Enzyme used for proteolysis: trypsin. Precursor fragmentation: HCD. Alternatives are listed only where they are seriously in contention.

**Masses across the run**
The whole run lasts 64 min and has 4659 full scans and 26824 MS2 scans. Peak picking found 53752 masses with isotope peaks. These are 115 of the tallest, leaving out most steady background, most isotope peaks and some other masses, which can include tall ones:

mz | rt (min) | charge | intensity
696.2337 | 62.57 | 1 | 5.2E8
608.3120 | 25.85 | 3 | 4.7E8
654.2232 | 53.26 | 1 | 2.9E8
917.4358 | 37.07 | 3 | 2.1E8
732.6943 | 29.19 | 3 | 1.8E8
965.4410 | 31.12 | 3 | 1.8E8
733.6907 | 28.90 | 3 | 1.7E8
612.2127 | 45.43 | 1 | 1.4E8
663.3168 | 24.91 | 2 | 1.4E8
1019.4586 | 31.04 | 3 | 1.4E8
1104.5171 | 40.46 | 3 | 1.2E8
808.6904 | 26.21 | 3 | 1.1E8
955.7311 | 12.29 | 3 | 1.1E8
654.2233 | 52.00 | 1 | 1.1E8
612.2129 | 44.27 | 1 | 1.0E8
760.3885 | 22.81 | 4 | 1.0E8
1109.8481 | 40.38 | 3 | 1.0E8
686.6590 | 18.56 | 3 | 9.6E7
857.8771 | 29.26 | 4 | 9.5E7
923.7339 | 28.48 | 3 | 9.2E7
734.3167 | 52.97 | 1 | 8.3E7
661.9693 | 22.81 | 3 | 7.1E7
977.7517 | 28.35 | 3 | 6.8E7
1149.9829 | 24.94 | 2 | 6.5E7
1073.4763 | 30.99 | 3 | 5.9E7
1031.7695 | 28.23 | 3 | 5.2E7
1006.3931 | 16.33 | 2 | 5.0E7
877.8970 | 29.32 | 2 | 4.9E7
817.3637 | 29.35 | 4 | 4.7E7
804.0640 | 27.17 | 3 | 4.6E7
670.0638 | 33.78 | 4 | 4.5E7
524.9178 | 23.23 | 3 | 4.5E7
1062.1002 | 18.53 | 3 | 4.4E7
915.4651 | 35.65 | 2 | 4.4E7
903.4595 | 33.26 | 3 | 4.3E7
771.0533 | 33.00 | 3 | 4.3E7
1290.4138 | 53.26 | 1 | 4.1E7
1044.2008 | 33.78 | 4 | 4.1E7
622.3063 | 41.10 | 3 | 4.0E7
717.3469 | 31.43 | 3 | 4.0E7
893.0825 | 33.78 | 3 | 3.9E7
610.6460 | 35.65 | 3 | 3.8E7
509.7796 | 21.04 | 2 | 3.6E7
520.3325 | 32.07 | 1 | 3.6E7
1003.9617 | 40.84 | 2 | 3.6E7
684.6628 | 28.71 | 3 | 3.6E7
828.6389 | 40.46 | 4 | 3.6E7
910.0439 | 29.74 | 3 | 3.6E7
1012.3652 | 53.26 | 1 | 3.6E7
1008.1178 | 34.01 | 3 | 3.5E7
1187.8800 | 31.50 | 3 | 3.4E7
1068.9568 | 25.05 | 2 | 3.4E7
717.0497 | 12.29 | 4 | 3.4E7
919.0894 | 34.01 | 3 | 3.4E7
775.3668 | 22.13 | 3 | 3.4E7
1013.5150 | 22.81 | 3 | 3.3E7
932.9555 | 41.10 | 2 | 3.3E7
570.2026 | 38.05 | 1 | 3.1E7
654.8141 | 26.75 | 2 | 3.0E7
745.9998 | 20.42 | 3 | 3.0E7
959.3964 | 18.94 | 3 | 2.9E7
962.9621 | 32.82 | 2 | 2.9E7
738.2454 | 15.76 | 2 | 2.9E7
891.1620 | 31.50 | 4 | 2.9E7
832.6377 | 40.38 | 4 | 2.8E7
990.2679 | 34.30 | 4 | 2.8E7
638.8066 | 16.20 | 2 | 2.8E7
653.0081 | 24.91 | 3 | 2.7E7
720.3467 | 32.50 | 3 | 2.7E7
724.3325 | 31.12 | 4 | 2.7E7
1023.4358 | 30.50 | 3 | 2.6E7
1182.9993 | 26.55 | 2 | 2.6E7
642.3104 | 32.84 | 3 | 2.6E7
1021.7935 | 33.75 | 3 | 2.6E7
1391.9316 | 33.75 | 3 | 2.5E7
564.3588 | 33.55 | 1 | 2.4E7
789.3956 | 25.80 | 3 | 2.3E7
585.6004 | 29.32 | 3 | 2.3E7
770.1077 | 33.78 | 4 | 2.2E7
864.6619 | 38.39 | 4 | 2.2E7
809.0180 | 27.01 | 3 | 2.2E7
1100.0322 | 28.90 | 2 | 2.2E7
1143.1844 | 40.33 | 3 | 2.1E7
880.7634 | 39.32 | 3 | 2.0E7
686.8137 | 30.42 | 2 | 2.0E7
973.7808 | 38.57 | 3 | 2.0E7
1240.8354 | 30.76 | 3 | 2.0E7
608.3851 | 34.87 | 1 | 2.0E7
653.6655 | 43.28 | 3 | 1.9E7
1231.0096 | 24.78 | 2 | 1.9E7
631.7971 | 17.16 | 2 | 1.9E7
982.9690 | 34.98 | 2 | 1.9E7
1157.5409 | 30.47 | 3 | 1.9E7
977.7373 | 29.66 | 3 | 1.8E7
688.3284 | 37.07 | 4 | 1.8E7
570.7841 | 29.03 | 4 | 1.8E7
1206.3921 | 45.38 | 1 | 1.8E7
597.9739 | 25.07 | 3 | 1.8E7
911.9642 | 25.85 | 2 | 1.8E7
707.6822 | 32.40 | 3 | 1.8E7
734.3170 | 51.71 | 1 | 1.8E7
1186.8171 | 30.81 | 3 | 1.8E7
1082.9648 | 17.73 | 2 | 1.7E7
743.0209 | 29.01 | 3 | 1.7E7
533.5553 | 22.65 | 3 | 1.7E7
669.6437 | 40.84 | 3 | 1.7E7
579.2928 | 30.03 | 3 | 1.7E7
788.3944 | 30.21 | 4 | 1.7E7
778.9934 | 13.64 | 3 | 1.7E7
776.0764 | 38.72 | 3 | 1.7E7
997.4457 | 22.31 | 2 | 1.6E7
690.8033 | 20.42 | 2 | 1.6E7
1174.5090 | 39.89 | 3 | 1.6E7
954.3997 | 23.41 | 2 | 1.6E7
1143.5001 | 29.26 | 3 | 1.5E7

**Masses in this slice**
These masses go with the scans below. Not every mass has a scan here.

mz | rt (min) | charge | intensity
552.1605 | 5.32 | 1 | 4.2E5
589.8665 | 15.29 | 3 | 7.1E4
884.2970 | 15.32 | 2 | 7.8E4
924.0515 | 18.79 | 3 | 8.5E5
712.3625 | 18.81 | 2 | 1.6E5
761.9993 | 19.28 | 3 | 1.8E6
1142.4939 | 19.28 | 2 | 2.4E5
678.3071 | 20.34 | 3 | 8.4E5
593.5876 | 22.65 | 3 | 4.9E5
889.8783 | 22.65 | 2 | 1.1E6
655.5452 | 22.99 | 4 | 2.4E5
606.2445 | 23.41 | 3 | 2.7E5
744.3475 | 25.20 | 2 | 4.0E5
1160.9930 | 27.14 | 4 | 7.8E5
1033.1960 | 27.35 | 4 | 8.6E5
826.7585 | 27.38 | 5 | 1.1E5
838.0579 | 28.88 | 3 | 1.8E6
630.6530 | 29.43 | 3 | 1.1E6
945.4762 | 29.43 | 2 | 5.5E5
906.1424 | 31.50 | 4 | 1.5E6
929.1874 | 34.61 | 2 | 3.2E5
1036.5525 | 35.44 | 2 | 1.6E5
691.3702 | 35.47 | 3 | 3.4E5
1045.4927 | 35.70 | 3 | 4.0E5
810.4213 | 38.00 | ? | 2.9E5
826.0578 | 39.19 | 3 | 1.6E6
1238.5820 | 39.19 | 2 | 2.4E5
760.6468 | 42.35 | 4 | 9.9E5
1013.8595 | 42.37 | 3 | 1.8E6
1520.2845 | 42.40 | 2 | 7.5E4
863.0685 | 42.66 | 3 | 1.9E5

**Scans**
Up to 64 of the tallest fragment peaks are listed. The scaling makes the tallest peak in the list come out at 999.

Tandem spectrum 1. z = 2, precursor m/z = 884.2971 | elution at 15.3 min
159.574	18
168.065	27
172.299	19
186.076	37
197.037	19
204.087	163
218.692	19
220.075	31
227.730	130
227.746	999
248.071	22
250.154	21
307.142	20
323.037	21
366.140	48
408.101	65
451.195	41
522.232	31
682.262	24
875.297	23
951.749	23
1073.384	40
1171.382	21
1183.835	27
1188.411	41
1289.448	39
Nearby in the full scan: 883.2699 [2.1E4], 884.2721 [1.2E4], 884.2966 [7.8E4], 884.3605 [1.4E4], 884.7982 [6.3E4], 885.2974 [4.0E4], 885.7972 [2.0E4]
Marked peaks: {"y2": 307.142, "y4": 451.195, "y5": 522.232, "y6": 682.262, "y10": 1073.384, "y11": 1188.411, "y12": 1289.448, "b2": 248.071, "b3": 408.101, "y11-NH3": 1171.382, "a2": 220.075, "prec-H2O++": 875.297}
ID: C(cam)SC(cam)ATDGSC(cam)SC(cam)AGSC(cam)K
Reliability: very high, 99%

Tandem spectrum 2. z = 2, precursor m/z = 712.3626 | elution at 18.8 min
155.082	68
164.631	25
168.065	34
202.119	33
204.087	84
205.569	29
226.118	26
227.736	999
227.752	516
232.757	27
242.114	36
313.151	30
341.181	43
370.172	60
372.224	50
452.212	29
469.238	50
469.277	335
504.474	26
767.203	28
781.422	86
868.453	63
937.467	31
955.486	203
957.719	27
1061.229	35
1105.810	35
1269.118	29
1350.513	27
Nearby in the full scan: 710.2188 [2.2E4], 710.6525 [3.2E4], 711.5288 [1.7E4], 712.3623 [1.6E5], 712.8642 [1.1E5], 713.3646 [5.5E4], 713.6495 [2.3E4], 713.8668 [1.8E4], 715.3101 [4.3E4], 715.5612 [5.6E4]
Marked peaks: {"y3": 372.224, "y4": 469.277, "y7": 781.422, "y8": 868.453, "y9": 955.486, "b2": 155.082, "b3": 242.114, "b4": 370.172, "b5": 469.238, "y9-H2O": 937.467, "b5-NH3": 452.212, "int PSQ": 313.151}
ID: GPSQVSSPSQPPQK
Reliability: very high, 99%

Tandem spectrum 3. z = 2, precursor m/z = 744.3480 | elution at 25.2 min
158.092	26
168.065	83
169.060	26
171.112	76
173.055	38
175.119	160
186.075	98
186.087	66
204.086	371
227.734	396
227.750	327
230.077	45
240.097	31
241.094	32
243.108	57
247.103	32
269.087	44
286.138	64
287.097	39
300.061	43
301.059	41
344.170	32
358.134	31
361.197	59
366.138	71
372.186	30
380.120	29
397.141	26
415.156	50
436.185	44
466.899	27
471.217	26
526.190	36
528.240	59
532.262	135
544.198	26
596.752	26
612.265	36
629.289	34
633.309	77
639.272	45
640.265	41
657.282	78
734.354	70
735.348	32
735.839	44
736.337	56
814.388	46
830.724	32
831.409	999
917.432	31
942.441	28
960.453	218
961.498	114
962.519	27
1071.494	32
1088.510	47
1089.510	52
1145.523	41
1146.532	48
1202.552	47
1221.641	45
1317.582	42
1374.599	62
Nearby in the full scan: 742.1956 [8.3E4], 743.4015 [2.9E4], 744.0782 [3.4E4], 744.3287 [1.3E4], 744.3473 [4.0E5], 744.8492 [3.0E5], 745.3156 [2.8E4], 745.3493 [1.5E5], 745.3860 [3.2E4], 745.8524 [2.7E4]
Marked peaks: {"y1": 175.119, "y2": 361.197, "y4": 532.262, "y5": 633.309, "y6": 734.354, "y7": 831.409, "y8": 960.453, "y9": 1088.510, "y10": 1145.523, "y11": 1202.552, "y12": 1317.582, "y13": 1374.599, "b2": 171.112, "b3": 286.138, "b6": 528.240, "b7": 657.282, "y1-NH3": 158.092, "y2-NH3": 344.170, "y7-NH3": 814.388, "y8-H2O": 942.441, "b7-H2O": 639.272, "a7": 629.289, "prec-NH3++": 735.839, "int GD": 173.055, "int GQ": 186.087, "int GDG": 230.077, "int GGQ": 243.108, "int GDGG": 287.097, "int DGGQ": 358.134, "int PTTGN": 471.217, "prec-NH3++ isotope": 736.337, "y9 isotope": 1089.510, "y10 isotope": 1146.532}
ID: IGDGGQEPTTGNWR
Reliability: very high, 99%

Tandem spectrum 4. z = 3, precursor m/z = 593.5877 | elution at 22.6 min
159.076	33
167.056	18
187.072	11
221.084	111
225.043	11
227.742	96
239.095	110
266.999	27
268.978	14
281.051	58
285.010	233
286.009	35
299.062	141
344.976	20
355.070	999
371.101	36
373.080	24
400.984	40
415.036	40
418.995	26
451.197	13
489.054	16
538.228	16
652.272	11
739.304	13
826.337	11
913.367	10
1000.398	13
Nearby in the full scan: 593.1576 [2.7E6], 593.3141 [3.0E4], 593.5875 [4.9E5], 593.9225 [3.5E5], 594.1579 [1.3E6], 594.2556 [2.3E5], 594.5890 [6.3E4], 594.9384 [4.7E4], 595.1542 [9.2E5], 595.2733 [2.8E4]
Marked peaks: {"y4": 451.197, "y5": 538.228, "y6": 652.272, "y7": 739.304, "y8": 826.337, "y9": 913.367, "y10": 1000.398, "b2": 187.072, "a2": 159.076}
ID: DAYGTASLSSSSNSGSC(cam)K
Reliability: high, 90%

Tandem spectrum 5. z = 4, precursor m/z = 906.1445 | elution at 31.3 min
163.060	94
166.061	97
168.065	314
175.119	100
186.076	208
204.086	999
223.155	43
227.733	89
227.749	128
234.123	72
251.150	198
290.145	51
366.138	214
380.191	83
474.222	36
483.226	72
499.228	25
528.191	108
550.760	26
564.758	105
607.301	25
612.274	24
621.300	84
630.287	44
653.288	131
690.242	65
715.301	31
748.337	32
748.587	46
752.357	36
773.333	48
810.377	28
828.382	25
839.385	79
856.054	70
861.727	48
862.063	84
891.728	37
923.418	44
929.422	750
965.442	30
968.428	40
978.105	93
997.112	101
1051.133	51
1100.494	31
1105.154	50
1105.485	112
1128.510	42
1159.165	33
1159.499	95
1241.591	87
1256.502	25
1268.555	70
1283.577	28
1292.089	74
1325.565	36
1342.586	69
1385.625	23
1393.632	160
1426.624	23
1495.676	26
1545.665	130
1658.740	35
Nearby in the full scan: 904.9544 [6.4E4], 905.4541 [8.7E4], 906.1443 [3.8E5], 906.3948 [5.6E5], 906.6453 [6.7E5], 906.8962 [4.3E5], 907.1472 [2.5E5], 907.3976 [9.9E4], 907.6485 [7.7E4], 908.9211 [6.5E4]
Marked peaks: {"y1": 175.119, "y2": 290.145, "y5": 653.288, "y6": 752.357, "y7": 839.385, "y8": 968.428, "y11": 1342.586, "b2": 251.150, "b3": 380.191, "b5": 630.287, "b7": 828.382, "b8": 965.442, "b8++": 483.226, "b9": 1128.510, "b9++": 564.758, "b10": 1241.591, "b10++": 621.300, "y11-NH3": 1325.565, "b5-H2O": 612.274, "b7-H2O": 810.377, "b8-H2O++": 474.222, "a2": 223.155, "oxonium HexNAc-2H2O": 168.065, "oxonium HexNAc-H2O": 186.076, "oxonium HexNAc": 204.086, "oxonium HexHexNAc": 366.138, "oxonium Hex2HexNAc": 528.191, "Y0+++": 861.727, "Y1+++": 929.422, "Y1+Fuc+++": 978.105, "Y2+++": 997.112, "Y3+++": 1051.133, "Y4+++": 1105.154, "Y5+++": 1159.165, "Y0++": 1292.089, "Y1++": 1393.632, "int YPTH": 499.228, "Y0+++ isotope": 862.063, "Y4+++ isotope": 1105.485, "Y5+++ isotope": 1159.499}
ID: IHESYPTHYLPYN(HexNAc2Hex3Fuc1)ESVSFEDR
Reliability: high, 90%

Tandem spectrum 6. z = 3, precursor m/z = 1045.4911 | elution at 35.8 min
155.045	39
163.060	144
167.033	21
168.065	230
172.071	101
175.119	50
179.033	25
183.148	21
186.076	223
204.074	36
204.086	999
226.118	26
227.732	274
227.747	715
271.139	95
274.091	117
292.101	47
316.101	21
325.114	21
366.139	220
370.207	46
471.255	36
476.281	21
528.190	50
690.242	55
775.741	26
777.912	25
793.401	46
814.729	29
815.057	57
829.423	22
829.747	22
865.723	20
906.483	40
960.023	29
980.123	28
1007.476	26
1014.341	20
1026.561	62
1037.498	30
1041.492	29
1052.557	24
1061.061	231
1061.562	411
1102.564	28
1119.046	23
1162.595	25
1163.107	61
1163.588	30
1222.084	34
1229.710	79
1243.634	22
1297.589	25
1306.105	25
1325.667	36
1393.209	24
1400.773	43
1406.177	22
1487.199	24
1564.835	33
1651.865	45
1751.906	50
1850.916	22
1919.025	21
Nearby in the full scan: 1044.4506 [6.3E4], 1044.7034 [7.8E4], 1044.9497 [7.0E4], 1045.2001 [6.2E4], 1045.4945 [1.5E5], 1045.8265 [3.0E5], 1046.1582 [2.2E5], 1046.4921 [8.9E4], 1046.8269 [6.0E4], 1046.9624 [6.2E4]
Marked peaks: {"y1": 175.119, "y4": 476.281, "b2": 172.071, "b3": 271.139, "b4": 370.207, "b5": 471.255, "b2-NH3": 155.045, "oxonium HexNAc-2H2O": 168.065, "oxonium HexNAc-H2O": 186.076, "oxonium HexNAc": 204.086, "oxonium HexHexNAc": 366.139, "oxonium Hex2HexNAc": 528.190, "Y3+++": 829.423, "Y1++": 1061.061, "Y2++": 1162.595, "Y3++": 1243.634, "Y1++ isotope": 1061.562, "Y2++ isotope": 1163.107}
ID: GNVVTSYGNPILLNSTIR with an N-glycan of about 1216 Da, composition not settled
Reliability: high, 90%

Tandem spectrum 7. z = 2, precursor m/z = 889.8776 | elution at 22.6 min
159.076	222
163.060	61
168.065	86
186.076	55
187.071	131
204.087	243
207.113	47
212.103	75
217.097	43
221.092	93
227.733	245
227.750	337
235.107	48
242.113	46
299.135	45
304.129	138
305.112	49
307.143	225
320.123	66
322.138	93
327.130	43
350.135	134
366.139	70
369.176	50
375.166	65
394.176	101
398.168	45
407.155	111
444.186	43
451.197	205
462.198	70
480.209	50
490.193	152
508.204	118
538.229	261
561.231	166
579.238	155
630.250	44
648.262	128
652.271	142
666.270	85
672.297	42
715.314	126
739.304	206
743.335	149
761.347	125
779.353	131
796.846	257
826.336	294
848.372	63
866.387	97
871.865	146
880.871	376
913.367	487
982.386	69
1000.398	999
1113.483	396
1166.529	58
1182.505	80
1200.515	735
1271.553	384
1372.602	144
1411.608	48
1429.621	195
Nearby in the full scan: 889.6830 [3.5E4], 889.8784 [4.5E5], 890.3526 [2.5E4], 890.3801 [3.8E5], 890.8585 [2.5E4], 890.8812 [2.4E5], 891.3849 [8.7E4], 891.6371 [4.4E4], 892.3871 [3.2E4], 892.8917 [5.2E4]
The same neutral mass as scan 4, at another charge and at about the same time. The peaks in common include that scan's b2, y4, y5, y6, y7, y8, y9 and y10.
Marked peaks: {"y2": 307.143, "y3": 394.176, "y4": 451.197, "y5": 538.229, "y6": 652.271, "y7": 739.304, "y8": 826.336, "y9": 913.367, "y10": 1000.398, "y11": 1113.483, "y12": 1200.515, "y13": 1271.553, "y14": 1372.602, "y15": 1429.621, "y15++": 715.314, "y16++": 796.846, "b2": 187.071, "b3": 350.135, "b4": 407.155, "b5": 508.204, "b6": 579.238, "b7": 666.270, "b8": 779.353, "b9": 866.387, "y10-H2O": 982.386, "y12-H2O": 1182.505, "y15-H2O": 1411.608, "b5-H2O": 490.193, "b6-H2O": 561.231, "b7-H2O": 648.262, "b8-H2O": 761.347, "b9-H2O": 848.372, "a2": 159.076, "a3": 322.138, "a5": 480.209, "prec-H2O++": 880.871, "int AY-CO": 207.113, "int YG": 221.092, "int AY": 235.107}
ID: DAYGTASLSSSSNSGSC(cam)K
Reliability: very high, 99%

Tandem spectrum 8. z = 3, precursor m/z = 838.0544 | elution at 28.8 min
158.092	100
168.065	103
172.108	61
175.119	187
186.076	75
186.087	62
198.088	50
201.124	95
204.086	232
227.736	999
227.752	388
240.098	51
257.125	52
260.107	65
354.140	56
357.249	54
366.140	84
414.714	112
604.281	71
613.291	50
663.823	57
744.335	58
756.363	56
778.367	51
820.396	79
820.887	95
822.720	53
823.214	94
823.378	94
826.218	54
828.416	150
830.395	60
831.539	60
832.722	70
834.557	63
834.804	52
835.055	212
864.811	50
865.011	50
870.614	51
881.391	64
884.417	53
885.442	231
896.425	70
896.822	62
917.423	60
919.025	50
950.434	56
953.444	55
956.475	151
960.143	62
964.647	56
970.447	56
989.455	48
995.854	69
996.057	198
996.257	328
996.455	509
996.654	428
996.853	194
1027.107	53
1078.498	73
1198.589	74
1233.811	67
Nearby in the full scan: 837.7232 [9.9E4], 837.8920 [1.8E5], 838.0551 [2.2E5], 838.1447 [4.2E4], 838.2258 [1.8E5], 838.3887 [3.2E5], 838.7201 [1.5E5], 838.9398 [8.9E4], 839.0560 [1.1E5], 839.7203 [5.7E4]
Marked peaks: {"y1": 175.119, "y7": 828.416, "y7++": 414.714, "y8": 885.442, "y9": 956.475, "y12": 1198.589, "y13++": 663.823, "y15++": 756.363, "y16++": 820.396, "y18++": 950.434, "y20++": 1078.498, "b5": 613.291, "b6": 744.335, "y1-NH3": 158.092, "a2": 201.124, "int GQA": 257.125}
ID: DLQQQMEQGQQGGQAGPGQEELR
Reliability: very high, 99%

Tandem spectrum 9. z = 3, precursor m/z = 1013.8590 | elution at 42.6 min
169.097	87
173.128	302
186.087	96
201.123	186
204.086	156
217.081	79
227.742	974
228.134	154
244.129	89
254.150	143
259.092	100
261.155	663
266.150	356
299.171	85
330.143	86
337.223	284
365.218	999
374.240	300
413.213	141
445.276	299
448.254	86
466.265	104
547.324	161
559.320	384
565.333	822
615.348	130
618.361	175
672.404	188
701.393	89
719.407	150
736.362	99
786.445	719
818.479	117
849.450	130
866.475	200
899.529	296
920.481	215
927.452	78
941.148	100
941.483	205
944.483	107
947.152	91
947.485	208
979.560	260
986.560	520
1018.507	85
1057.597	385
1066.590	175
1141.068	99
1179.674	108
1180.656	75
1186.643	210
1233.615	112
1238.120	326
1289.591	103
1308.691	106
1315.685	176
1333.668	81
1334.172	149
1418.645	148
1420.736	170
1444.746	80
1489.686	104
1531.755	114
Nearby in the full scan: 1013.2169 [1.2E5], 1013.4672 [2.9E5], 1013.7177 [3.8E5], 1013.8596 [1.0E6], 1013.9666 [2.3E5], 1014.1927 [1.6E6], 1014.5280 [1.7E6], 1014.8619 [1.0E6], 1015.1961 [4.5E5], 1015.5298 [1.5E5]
Marked peaks: {"y2": 261.155, "y3": 374.240, "y4": 445.276, "y5": 559.320, "y6": 672.404, "y7": 786.445, "y8": 899.529, "y9": 986.560, "y10": 1057.597, "y11": 1186.643, "y12": 1315.685, "y14": 1531.755, "y24++": 1238.120, "y28+++": 947.152, "b2": 201.123, "b5": 466.265, "b6": 565.333, "b8": 719.407, "b9": 818.479, "b11": 1066.590, "b12": 1179.674, "y2-NH3": 244.129, "b5-H2O": 448.254, "b6-H2O": 547.324, "b8-H2O": 701.393, "a2": 173.128, "int PA": 169.097, "int GQ": 186.087, "int SE": 217.081, "int IN": 228.134, "int VPG": 254.150, "int EE": 259.092, "int PPA": 266.150, "int LNA": 299.171, "int SGGQ": 330.143, "int VPPA": 365.218, "int NLNA": 413.213, "int PGVTFL": 615.348, "y28+++ isotope": 947.485}
ID: TVPPAVPGVTFLSGGQSEEEASINLNAINK
Reliability: very high, 99%

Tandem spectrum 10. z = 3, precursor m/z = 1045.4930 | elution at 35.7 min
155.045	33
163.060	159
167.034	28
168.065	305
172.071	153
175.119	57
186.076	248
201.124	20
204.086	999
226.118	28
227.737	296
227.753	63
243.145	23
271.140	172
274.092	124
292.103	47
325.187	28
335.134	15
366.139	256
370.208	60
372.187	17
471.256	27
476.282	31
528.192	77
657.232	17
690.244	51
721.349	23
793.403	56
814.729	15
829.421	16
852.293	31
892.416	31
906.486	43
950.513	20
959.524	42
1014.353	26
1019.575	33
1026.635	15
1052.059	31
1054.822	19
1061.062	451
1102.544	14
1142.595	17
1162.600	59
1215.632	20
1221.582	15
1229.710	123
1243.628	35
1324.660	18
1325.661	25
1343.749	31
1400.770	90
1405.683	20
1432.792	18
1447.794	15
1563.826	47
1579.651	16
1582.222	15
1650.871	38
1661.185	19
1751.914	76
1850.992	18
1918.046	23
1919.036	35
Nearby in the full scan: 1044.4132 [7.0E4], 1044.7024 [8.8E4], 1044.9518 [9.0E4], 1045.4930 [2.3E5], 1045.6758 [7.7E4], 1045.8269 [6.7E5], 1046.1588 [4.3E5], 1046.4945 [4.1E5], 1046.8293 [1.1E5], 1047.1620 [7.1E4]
Marked peaks: {"y1": 175.119, "y4": 476.282, "y9": 1026.635, "y13": 1447.794, "b2": 172.071, "b3": 271.140, "b4": 370.208, "b5": 471.256, "b7": 721.349, "b9": 892.416, "b11": 1102.544, "b12": 1215.632, "b2-NH3": 155.045, "a3": 243.145, "oxonium HexNAc-2H2O": 168.065, "oxonium HexNAc-H2O": 186.076, "oxonium HexNAc": 204.086, "oxonium HexHexNAc": 366.139, "oxonium Hex2HexNAc": 528.192, "Y3+++": 829.421, "Y0++": 959.524, "Y1++": 1061.062, "Y2++": 1162.600, "Y3++": 1243.628, "Y4++": 1324.660, "Y5++": 1405.683, "Y0": 1918.046, "int VT": 201.124, "int NPI": 325.187, "int YGN": 335.134, "Y0 isotope": 1919.036}
ID: GNVVTSYGNPILLNSTIR plus an N-glycan near 1216 Da; its composition is open
Reliability: high, 90%

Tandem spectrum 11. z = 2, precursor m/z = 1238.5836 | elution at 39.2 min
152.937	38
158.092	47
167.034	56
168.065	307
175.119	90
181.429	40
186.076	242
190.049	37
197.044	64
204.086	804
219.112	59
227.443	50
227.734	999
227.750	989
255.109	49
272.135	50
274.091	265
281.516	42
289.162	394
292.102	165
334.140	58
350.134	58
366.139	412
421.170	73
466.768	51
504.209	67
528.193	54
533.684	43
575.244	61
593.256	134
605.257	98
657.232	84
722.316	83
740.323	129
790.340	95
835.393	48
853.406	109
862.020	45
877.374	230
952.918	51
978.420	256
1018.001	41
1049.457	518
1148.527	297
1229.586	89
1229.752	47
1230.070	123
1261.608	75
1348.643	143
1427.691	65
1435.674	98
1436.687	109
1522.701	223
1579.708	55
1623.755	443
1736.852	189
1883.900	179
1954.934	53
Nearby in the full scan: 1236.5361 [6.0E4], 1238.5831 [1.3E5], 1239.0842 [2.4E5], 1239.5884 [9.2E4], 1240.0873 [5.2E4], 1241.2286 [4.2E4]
Marked peaks: {"y1": 175.119, "y2": 289.162, "y5": 605.257, "y7": 790.340, "y8": 877.374, "y9": 978.420, "y10": 1049.457, "y11": 1148.527, "y12": 1261.608, "y13": 1348.643, "y14": 1435.674, "y15": 1522.701, "y16": 1623.755, "y17": 1736.852, "y18": 1883.900, "y19": 1954.934, "b6": 593.256, "b7": 740.323, "b8": 853.406, "b14": 1427.691, "y1-NH3": 158.092, "y2-NH3": 272.135, "b5-H2O": 504.209, "b6-H2O": 575.244, "b7-H2O": 722.316, "b8-H2O": 835.393, "prec-H2O++": 1229.586, "prec-NH3++": 1230.070, "int FA": 219.112, "int DFA": 334.140, "int SDF": 350.134, "int SDFA": 421.170, "y14 isotope": 1436.687}
ID: ATSDFAFITSSSLVATSGQSNDNR
Reliability: very high, 99%

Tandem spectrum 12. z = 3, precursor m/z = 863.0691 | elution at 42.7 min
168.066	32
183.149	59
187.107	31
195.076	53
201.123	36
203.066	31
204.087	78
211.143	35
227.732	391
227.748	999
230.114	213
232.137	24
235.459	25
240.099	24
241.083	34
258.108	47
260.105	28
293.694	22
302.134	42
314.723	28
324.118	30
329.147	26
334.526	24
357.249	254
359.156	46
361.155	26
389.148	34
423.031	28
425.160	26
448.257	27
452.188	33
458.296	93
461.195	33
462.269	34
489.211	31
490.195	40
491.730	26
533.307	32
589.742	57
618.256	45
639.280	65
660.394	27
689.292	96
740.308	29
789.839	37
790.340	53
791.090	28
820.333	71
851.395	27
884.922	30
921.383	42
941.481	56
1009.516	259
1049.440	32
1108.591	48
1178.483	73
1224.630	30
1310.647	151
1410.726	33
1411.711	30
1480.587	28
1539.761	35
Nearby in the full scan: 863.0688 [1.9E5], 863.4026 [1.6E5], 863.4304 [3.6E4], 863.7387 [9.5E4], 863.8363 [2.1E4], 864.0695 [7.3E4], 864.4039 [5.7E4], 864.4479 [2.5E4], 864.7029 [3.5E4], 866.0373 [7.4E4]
Marked peaks: {"y3": 357.249, "y4": 458.296, "y6": 660.394, "y9": 1009.516, "y10": 1108.591, "y12": 1310.647, "b2": 230.114, "b3": 361.155, "b4": 489.211, "b5": 618.256, "b6": 689.292, "b7": 820.333, "b8": 921.383, "b9": 1049.440, "b10": 1178.483, "int VSD": 302.134, "int QEA": 329.147, "int TQE": 359.156, "int MQE": 389.148, "int MTQE": 490.195}
ID: TQMQEAMTQEVSDVFSDTTTPIK
Reliability: very high, 99%

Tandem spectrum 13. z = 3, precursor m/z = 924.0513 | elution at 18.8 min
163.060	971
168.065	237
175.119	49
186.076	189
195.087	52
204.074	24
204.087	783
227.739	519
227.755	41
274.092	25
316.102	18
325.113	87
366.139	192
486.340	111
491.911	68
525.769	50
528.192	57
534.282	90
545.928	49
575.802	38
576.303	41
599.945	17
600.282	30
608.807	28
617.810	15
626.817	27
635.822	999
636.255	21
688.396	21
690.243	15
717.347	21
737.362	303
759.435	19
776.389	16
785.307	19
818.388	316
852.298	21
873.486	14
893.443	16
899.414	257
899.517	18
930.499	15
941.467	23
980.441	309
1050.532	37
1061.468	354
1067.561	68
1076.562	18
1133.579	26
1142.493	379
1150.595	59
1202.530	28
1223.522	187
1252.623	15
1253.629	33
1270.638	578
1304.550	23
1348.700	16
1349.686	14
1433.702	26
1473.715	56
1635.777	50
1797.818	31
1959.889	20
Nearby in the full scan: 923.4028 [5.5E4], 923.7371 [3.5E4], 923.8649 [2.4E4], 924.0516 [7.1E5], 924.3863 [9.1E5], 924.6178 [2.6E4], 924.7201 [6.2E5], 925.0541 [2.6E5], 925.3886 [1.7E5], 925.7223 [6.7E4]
Marked peaks: {"y1": 175.119, "y4": 486.340, "y6": 688.396, "y7": 759.435, "y8": 873.486, "y9": 930.499, "b2": 195.087, "b9": 893.443, "oxonium HexNAc-2H2O": 168.065, "oxonium HexNAc-H2O": 186.076, "oxonium HexNAc": 204.087, "oxonium HexHexNAc": 366.139, "Y2+++": 491.911, "oxonium Hex2HexNAc": 528.192, "Y0++": 534.282, "Y3+++": 545.928, "Y4+++": 599.945, "Y1++": 635.822, "Y2++": 737.362, "Y3++": 818.388, "Y4++": 899.414, "Y5++": 980.441, "Y0": 1067.561, "Y1": 1270.638, "Y2": 1473.715, "Y3": 1635.777, "Y4": 1797.818, "Y5": 1959.889, "Y4+++ isotope": 600.282}
ID: HGNASDVVLR with an N-glycan of about 1703 Da, composition not settled
Reliability: high, 90%

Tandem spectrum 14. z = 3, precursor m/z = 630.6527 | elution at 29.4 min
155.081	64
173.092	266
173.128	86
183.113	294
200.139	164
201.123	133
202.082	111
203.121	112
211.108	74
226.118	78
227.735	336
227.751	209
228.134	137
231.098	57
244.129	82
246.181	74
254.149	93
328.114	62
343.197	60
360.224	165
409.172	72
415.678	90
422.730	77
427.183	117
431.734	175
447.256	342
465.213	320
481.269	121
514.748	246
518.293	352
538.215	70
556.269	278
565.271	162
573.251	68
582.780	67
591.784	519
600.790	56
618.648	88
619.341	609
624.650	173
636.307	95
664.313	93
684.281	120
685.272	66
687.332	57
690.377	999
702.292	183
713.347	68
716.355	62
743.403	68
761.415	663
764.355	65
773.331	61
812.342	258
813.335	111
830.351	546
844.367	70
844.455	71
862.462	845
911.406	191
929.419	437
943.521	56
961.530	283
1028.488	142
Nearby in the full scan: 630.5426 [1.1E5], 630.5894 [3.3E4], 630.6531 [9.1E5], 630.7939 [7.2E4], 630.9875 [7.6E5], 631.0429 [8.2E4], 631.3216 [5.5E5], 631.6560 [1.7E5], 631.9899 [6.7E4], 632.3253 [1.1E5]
Marked peaks: {"y2": 246.181, "y3": 360.224, "y4": 447.256, "y5": 518.293, "y6": 619.341, "y7": 690.377, "y8": 761.415, "y9": 862.462, "y9++": 431.734, "y10": 961.530, "y10++": 481.269, "b2": 228.134, "b5": 573.251, "b6": 702.292, "b7": 773.331, "b8": 830.351, "b9": 929.419, "b10": 1028.488, "y3-NH3": 343.197, "y8-H2O": 743.403, "y9-H2O": 844.455, "y9-H2O++": 422.730, "y10-H2O": 943.521, "b2-NH3": 211.108, "b4-NH3": 427.183, "b6-H2O": 684.281, "b6-NH3": 685.272, "b8-H2O": 812.342, "b9-H2O": 911.406, "a2": 200.139, "prec-H2O+++": 624.650, "int TA-H2O": 155.081, "int TA": 173.092, "int VT-CO": 173.128, "int VT-H2O": 183.113, "int VT": 201.123, "int SN": 202.082, "int TAA-H2O": 226.118, "int TE": 231.098, "int TAA": 244.129}
ID: QVDTEEAGVVTAATASNVK
Reliability: very high, 99%

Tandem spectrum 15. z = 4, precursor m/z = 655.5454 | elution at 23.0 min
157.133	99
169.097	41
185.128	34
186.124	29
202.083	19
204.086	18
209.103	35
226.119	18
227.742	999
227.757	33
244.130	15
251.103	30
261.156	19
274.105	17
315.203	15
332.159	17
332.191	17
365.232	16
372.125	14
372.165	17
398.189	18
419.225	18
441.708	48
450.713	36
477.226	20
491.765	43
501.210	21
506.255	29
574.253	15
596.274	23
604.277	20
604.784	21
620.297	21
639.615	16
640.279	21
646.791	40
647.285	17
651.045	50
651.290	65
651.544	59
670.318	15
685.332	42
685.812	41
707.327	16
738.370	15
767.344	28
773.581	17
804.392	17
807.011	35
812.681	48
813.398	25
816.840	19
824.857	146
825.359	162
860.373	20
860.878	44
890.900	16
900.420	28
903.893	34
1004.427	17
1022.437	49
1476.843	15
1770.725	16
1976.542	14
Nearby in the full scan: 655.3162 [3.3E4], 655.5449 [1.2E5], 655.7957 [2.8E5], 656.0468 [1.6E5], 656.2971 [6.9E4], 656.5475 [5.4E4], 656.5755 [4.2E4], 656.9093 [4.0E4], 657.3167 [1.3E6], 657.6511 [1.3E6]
Marked peaks: {"y2": 261.156, "y3": 332.191, "y4": 419.225, "y5": 506.255, "y6": 620.297, "y7": 707.327, "y10": 1022.437, "y11++": 604.277, "y12++": 685.812, "y13++": 767.344, "y14++": 824.857, "y15++": 860.373, "y16++": 903.893, "b2": 185.128, "b6": 685.332, "b7": 813.398, "b8": 900.420, "b8++": 450.713, "y2-NH3": 244.130, "y10-H2O": 1004.427, "b7-H2O++": 398.189, "b8-H2O++": 441.708, "b9-H2O++": 477.226, "a2": 157.133, "prec-H2O++++": 651.045, "prec-NH3++++": 651.290, "int SAD": 274.105, "int AHY": 372.165, "int AHYE": 501.210, "y11++ isotope": 604.784, "prec-NH3++++ isotope": 651.544, "y14++ isotope": 825.359}
ID: AIAHYEQSADYYK(cam)GEESNSSANK
Reliability: moderate, 70%

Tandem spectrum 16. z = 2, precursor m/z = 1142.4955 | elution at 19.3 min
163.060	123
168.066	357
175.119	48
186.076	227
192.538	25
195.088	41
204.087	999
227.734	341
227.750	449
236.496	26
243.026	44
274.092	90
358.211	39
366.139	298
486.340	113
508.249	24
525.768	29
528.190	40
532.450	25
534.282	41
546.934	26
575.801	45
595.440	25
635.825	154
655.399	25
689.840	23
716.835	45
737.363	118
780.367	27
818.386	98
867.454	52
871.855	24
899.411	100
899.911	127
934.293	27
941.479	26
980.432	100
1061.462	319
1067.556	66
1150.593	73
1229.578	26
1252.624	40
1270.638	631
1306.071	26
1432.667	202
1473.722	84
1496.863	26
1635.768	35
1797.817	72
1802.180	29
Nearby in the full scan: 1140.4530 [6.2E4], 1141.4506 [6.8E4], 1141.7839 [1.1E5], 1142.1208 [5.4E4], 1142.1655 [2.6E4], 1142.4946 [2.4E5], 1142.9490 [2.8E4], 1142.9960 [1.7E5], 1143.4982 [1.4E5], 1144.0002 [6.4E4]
Marked peaks: {"y1": 175.119, "y4": 486.340, "b2": 195.088, "b8": 780.367, "oxonium HexNAc-2H2O": 168.066, "oxonium HexNAc-H2O": 186.076, "oxonium HexNAc": 204.087, "oxonium HexHexNAc": 366.139, "oxonium Hex2HexNAc": 528.190, "Y0++": 534.282, "Y1++": 635.825, "Y2++": 737.363, "Y3++": 818.386, "Y4++": 899.411, "Y5++": 980.432, "Y0": 1067.556, "Y1": 1270.638, "Y2": 1473.722, "Y3": 1635.768, "Y4": 1797.817, "Y4++ isotope": 899.911}
ID: HGN(HexNAc2Hex5)ASDVVLR
Reliability: high, 90%

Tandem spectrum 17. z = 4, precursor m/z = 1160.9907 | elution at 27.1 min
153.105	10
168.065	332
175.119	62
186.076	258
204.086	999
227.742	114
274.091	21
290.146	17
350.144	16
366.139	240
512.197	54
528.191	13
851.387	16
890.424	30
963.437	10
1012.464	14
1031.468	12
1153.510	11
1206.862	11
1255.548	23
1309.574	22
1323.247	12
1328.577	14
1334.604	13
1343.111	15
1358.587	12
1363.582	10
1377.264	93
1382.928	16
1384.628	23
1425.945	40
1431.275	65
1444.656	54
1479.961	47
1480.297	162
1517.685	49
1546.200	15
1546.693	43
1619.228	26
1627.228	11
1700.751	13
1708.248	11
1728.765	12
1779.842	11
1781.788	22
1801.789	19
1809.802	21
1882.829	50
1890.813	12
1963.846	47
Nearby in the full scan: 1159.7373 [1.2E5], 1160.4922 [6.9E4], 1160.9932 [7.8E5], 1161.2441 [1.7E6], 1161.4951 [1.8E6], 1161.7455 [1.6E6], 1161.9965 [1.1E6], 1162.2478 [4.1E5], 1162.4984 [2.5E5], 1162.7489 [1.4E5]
Marked peaks: nothing assigned
ID: no peptide assigned

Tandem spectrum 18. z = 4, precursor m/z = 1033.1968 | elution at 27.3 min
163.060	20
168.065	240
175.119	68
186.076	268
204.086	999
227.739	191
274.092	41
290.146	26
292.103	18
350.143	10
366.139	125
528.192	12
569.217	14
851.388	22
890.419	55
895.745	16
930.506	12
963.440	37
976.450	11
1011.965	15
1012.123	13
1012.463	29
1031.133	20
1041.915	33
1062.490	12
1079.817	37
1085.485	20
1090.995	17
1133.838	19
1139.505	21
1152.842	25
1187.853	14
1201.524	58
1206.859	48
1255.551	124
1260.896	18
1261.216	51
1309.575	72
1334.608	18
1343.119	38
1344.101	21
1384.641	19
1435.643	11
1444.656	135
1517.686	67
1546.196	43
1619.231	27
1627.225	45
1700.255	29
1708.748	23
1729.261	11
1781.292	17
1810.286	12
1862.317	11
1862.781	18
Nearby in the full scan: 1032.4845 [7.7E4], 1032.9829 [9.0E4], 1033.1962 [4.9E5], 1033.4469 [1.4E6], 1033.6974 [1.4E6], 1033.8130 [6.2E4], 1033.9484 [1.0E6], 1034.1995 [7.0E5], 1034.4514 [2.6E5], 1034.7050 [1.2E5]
Marked peaks: {"y1": 175.119, "y2": 290.146, "y7": 851.388, "y15++": 890.419, "y17++": 976.450, "y18++": 1011.965, "y19++": 1062.490, "y20++": 1090.995, "y21-NH3++": 1139.505, "oxonium HexNAc-2H2O": 168.065, "oxonium HexNAc-H2O": 186.076, "oxonium HexNAc": 204.086, "oxonium HexHexNAc": 366.139, "oxonium Hex2HexNAc": 528.192, "Y0+++": 895.745, "Y1+++": 963.440, "Y1+Fuc+++": 1012.123, "Y2+++": 1031.133, "Y2+Fuc+++": 1079.817, "Y0++": 1343.119, "Y1++": 1444.656, "Y1+Fuc++": 1517.686, "Y2++": 1546.196, "Y2+Fuc++": 1619.231, "Y3++": 1627.225, "Y1+Fuc+++ isotope": 1012.463}
ID: IGGYNGTAGDSLSYHQGRPFSTEDR with an N-glycan of about 1445 Da, composition not settled
Reliability: high, 90%

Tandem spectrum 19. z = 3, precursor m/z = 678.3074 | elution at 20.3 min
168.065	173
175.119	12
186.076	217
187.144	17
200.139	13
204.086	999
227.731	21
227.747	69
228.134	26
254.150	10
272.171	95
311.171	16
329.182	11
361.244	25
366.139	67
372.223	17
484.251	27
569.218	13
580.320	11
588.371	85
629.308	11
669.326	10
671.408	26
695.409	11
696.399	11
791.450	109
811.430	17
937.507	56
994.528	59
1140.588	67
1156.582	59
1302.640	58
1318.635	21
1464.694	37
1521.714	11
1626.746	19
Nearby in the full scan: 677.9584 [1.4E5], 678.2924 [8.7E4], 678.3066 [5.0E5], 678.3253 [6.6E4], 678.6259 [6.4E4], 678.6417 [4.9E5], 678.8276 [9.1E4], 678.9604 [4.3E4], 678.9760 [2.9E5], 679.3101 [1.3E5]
Marked peaks: nothing assigned
ID: not identified

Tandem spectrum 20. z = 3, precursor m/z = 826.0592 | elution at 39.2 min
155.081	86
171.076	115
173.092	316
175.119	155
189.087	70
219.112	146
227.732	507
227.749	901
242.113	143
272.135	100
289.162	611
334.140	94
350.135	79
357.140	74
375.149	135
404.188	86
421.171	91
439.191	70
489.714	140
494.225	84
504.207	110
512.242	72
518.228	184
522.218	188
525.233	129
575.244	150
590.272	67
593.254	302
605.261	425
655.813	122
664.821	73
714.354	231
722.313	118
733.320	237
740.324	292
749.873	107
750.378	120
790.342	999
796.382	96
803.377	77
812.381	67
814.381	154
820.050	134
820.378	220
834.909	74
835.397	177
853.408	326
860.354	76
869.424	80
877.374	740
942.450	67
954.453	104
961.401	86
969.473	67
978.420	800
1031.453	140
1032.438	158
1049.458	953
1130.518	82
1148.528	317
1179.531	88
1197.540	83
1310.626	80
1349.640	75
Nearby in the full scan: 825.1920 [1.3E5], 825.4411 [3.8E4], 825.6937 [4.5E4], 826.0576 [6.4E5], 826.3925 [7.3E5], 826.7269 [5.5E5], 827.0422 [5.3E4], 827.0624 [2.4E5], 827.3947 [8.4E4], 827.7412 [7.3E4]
Same neutral mass as scan 11, in a different charge state and at about the same time. Shared peaks include that scan's y1, y2, y5, y7, y8, y9, y10 and y11.
Marked peaks: {"y1": 175.119, "y2": 289.162, "y3": 404.188, "y4": 518.228, "y5": 605.261, "y6": 733.320, "y7": 790.342, "y8": 877.374, "y8++": 439.191, "y9": 978.420, "y9++": 489.714, "y10": 1049.458, "y10++": 525.233, "y11": 1148.528, "y16++": 812.381, "y18++": 942.450, "b2": 173.092, "b4": 375.149, "b5": 522.218, "b6": 593.254, "b7": 740.324, "b8": 853.408, "b9": 954.453, "y2-NH3": 272.135, "y8-NH3": 860.354, "y9-NH3": 961.401, "y10-H2O": 1031.453, "y10-NH3": 1032.438, "y11-H2O": 1130.518, "y16-H2O++": 803.377, "b2-H2O": 155.081, "b3-H2O": 242.113, "b4-H2O": 357.140, "b5-H2O": 504.207, "b6-H2O": 575.244, "b7-H2O": 722.313, "b8-H2O": 835.397, "b12-H2O": 1197.540, "b13-H2O": 1310.626, "a5": 494.225, "prec-H2O+++": 820.050, "prec-NH3+++": 820.378, "int TS-H2O": 171.076, "int TS": 189.087, "int FA": 219.112, "int DFA": 334.140, "int SDF": 350.135, "int SDFA": 421.171}
ID: ATSDFAFITSSSLVATSGQSNDNR
Reliability: very high, 99%

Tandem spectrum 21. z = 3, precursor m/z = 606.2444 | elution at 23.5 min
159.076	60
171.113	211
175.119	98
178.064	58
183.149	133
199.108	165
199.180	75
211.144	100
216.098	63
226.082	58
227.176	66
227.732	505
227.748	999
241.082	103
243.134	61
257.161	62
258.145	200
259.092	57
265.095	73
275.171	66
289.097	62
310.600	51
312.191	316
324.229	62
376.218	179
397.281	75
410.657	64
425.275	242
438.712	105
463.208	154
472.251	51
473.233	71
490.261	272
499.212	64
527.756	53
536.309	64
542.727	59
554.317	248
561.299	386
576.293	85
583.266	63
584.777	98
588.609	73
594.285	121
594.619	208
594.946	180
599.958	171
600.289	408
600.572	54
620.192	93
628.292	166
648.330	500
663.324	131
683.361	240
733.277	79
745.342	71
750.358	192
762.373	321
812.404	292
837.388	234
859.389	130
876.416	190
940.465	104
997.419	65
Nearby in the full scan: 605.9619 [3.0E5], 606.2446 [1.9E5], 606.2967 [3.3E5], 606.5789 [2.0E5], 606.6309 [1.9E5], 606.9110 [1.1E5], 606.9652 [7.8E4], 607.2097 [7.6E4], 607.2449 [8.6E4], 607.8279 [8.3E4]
Marked peaks: {"y1": 175.119, "y3": 463.208, "y4": 576.293, "y5": 663.324, "y6": 750.358, "y7": 837.388, "y8": 997.419, "y8++": 499.212, "y9++": 542.727, "b2": 289.097, "b5": 620.192, "b6": 733.277, "prec-NH3+++": 600.572}
ID: C(cam)QNC(cam)GLSC(cam)SSSLC(cam)QR
Reliability: high, 90%
Likely co-fragmented peptide: TPIIEEEQNNSANTQK, 3+, precursor 605.96. Ions: b2 199.108, y2 275.171, b3 312.191, y3 376.218, b4 425.275, y4 490.261, b5 554.317, y5 561.299, y6 648.330, b6 683.361, y7 762.373, b7 812.404, y8 876.416, b8 940.465

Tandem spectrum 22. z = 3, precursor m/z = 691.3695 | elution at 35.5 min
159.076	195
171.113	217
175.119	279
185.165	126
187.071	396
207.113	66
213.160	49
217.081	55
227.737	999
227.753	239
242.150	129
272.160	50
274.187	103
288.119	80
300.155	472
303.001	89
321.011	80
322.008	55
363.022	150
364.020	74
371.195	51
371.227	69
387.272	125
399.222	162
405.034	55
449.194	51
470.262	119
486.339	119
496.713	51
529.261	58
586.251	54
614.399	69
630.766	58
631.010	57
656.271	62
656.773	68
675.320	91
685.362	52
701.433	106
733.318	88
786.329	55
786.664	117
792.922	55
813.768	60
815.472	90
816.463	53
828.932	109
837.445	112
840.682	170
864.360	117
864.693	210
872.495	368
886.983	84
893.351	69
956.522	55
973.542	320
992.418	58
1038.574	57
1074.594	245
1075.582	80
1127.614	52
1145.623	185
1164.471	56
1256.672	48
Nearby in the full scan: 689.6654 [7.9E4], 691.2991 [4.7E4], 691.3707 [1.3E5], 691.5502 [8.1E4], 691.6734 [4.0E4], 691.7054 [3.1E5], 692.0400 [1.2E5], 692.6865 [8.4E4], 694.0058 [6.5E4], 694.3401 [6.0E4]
Marked peaks: {"y1": 175.119, "y2": 274.187, "y3": 387.272, "y4": 486.339, "y5": 614.399, "y6": 701.433, "y7": 815.472, "y8": 872.495, "y9": 973.542, "y10": 1074.594, "y11": 1145.623, "y16++": 837.445, "y17++": 886.983, "b2": 187.071, "b3": 300.155, "b4": 399.222, "b5": 470.262, "y9-NH3": 956.522, "y11-H2O": 1127.614, "y15-H2O++": 792.922, "y16-NH3++": 828.932, "a2": 159.076, "a3": 272.160, "a4": 371.227, "prec-H2O+++": 685.362, "int VA": 171.113, "int LV-CO": 185.165, "int LV": 213.160, "int SE": 217.081, "int IQ": 242.150, "int ASE": 288.119, "int EIQ": 371.195}
ID: GELVASEIQATTGNSQVLVR
Reliability: very high, 99%

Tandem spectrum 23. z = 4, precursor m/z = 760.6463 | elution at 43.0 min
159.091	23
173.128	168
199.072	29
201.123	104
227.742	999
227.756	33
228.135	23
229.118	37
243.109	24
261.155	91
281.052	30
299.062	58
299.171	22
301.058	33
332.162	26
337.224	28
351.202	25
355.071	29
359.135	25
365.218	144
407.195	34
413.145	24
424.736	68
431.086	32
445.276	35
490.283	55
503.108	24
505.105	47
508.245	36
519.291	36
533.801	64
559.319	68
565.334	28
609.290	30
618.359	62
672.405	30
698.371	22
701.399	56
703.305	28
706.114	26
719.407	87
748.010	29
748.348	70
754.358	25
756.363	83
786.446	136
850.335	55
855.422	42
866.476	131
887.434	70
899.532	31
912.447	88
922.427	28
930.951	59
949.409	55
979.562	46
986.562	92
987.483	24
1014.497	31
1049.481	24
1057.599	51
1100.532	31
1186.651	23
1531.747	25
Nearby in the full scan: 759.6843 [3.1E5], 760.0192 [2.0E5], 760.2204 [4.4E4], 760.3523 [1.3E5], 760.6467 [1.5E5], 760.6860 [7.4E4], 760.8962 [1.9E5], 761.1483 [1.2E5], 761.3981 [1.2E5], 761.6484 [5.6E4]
Same neutral mass as scan 9, in a different charge state and at about the same time. Shared peaks include that scan's y5, y6, y7, y8, y9, y10, y11 and y14.
Marked peaks: {"y2": 261.155, "y4": 445.276, "y5": 559.319, "y6": 672.405, "y7": 786.446, "y8": 899.532, "y9": 986.562, "y10": 1057.599, "y11": 1186.651, "y14": 1531.747, "y17++": 887.434, "y18++": 930.951, "y19++": 987.483, "b2": 201.123, "b6": 565.334, "b8": 719.407, "b8-H2O": 701.399, "a2": 173.128, "int GGQ": 243.109, "int LNA": 299.171, "int VPPA": 365.218, "int PPAVPG": 519.291}
ID: TVPPAVPGVTFLSGGQSEEEASINLNAINK
Reliability: very high, 99%

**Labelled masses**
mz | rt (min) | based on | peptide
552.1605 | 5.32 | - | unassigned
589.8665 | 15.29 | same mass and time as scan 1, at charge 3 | C(cam)SC(cam)ATDGSC(cam)SC(cam)AGSC(cam)K
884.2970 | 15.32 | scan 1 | C(cam)SC(cam)ATDGSC(cam)SC(cam)AGSC(cam)K
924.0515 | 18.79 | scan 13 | HGNASDVVLR plus an N-glycan near 1703 Da; its composition is open
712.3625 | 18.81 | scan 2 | GPSQVSSPSQPPQK
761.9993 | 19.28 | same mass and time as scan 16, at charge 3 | HGN(HexNAc2Hex5)ASDVVLR
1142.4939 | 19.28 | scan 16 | HGN(HexNAc2Hex5)ASDVVLR
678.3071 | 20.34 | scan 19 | unassigned
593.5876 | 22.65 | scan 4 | DAYGTASLSSSSNSGSC(cam)K
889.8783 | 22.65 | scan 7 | DAYGTASLSSSSNSGSC(cam)K
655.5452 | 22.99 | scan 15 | AIAHYEQSADYYK(cam)GEESNSSANK (uncertain)
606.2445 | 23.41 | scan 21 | C(cam)QNC(cam)GLSC(cam)SSSLC(cam)QR
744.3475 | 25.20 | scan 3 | IGDGGQEPTTGNWR
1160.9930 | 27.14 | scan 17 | unassigned
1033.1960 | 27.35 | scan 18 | IGGYNGTAGDSLSYHQGRPFSTEDR plus an N-glycan near 1445 Da; its composition is open
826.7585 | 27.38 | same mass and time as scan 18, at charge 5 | IGGYNGTAGDSLSYHQGRPFSTEDR with an N-glycan of about 1445 Da, composition not settled
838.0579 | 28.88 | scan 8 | DLQQQMEQGQQGGQAGPGQEELR
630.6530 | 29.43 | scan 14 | QVDTEEAGVVTAATASNVK
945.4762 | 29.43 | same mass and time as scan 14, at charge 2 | QVDTEEAGVVTAATASNVK
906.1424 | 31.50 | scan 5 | IHESYPTHYLPYN(HexNAc2Hex3Fuc1)ESVSFEDR
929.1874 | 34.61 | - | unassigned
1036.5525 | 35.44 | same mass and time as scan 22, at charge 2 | GELVASEIQATTGNSQVLVR
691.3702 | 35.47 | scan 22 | GELVASEIQATTGNSQVLVR
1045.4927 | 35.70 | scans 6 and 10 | GNVVTSYGNPILLNSTIR carrying about 1216 Da of N-glycan of unsettled composition
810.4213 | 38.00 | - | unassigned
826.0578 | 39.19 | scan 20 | ATSDFAFITSSSLVATSGQSNDNR
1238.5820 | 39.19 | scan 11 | ATSDFAFITSSSLVATSGQSNDNR
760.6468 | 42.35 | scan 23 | TVPPAVPGVTFLSGGQSEEEASINLNAINK
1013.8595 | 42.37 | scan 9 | TVPPAVPGVTFLSGGQSEEEASINLNAINK
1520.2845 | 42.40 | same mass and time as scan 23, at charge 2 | TVPPAVPGVTFLSGGQSEEEASINLNAINK
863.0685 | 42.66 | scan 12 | TQMQEAMTQEVSDVFSDTTTPIK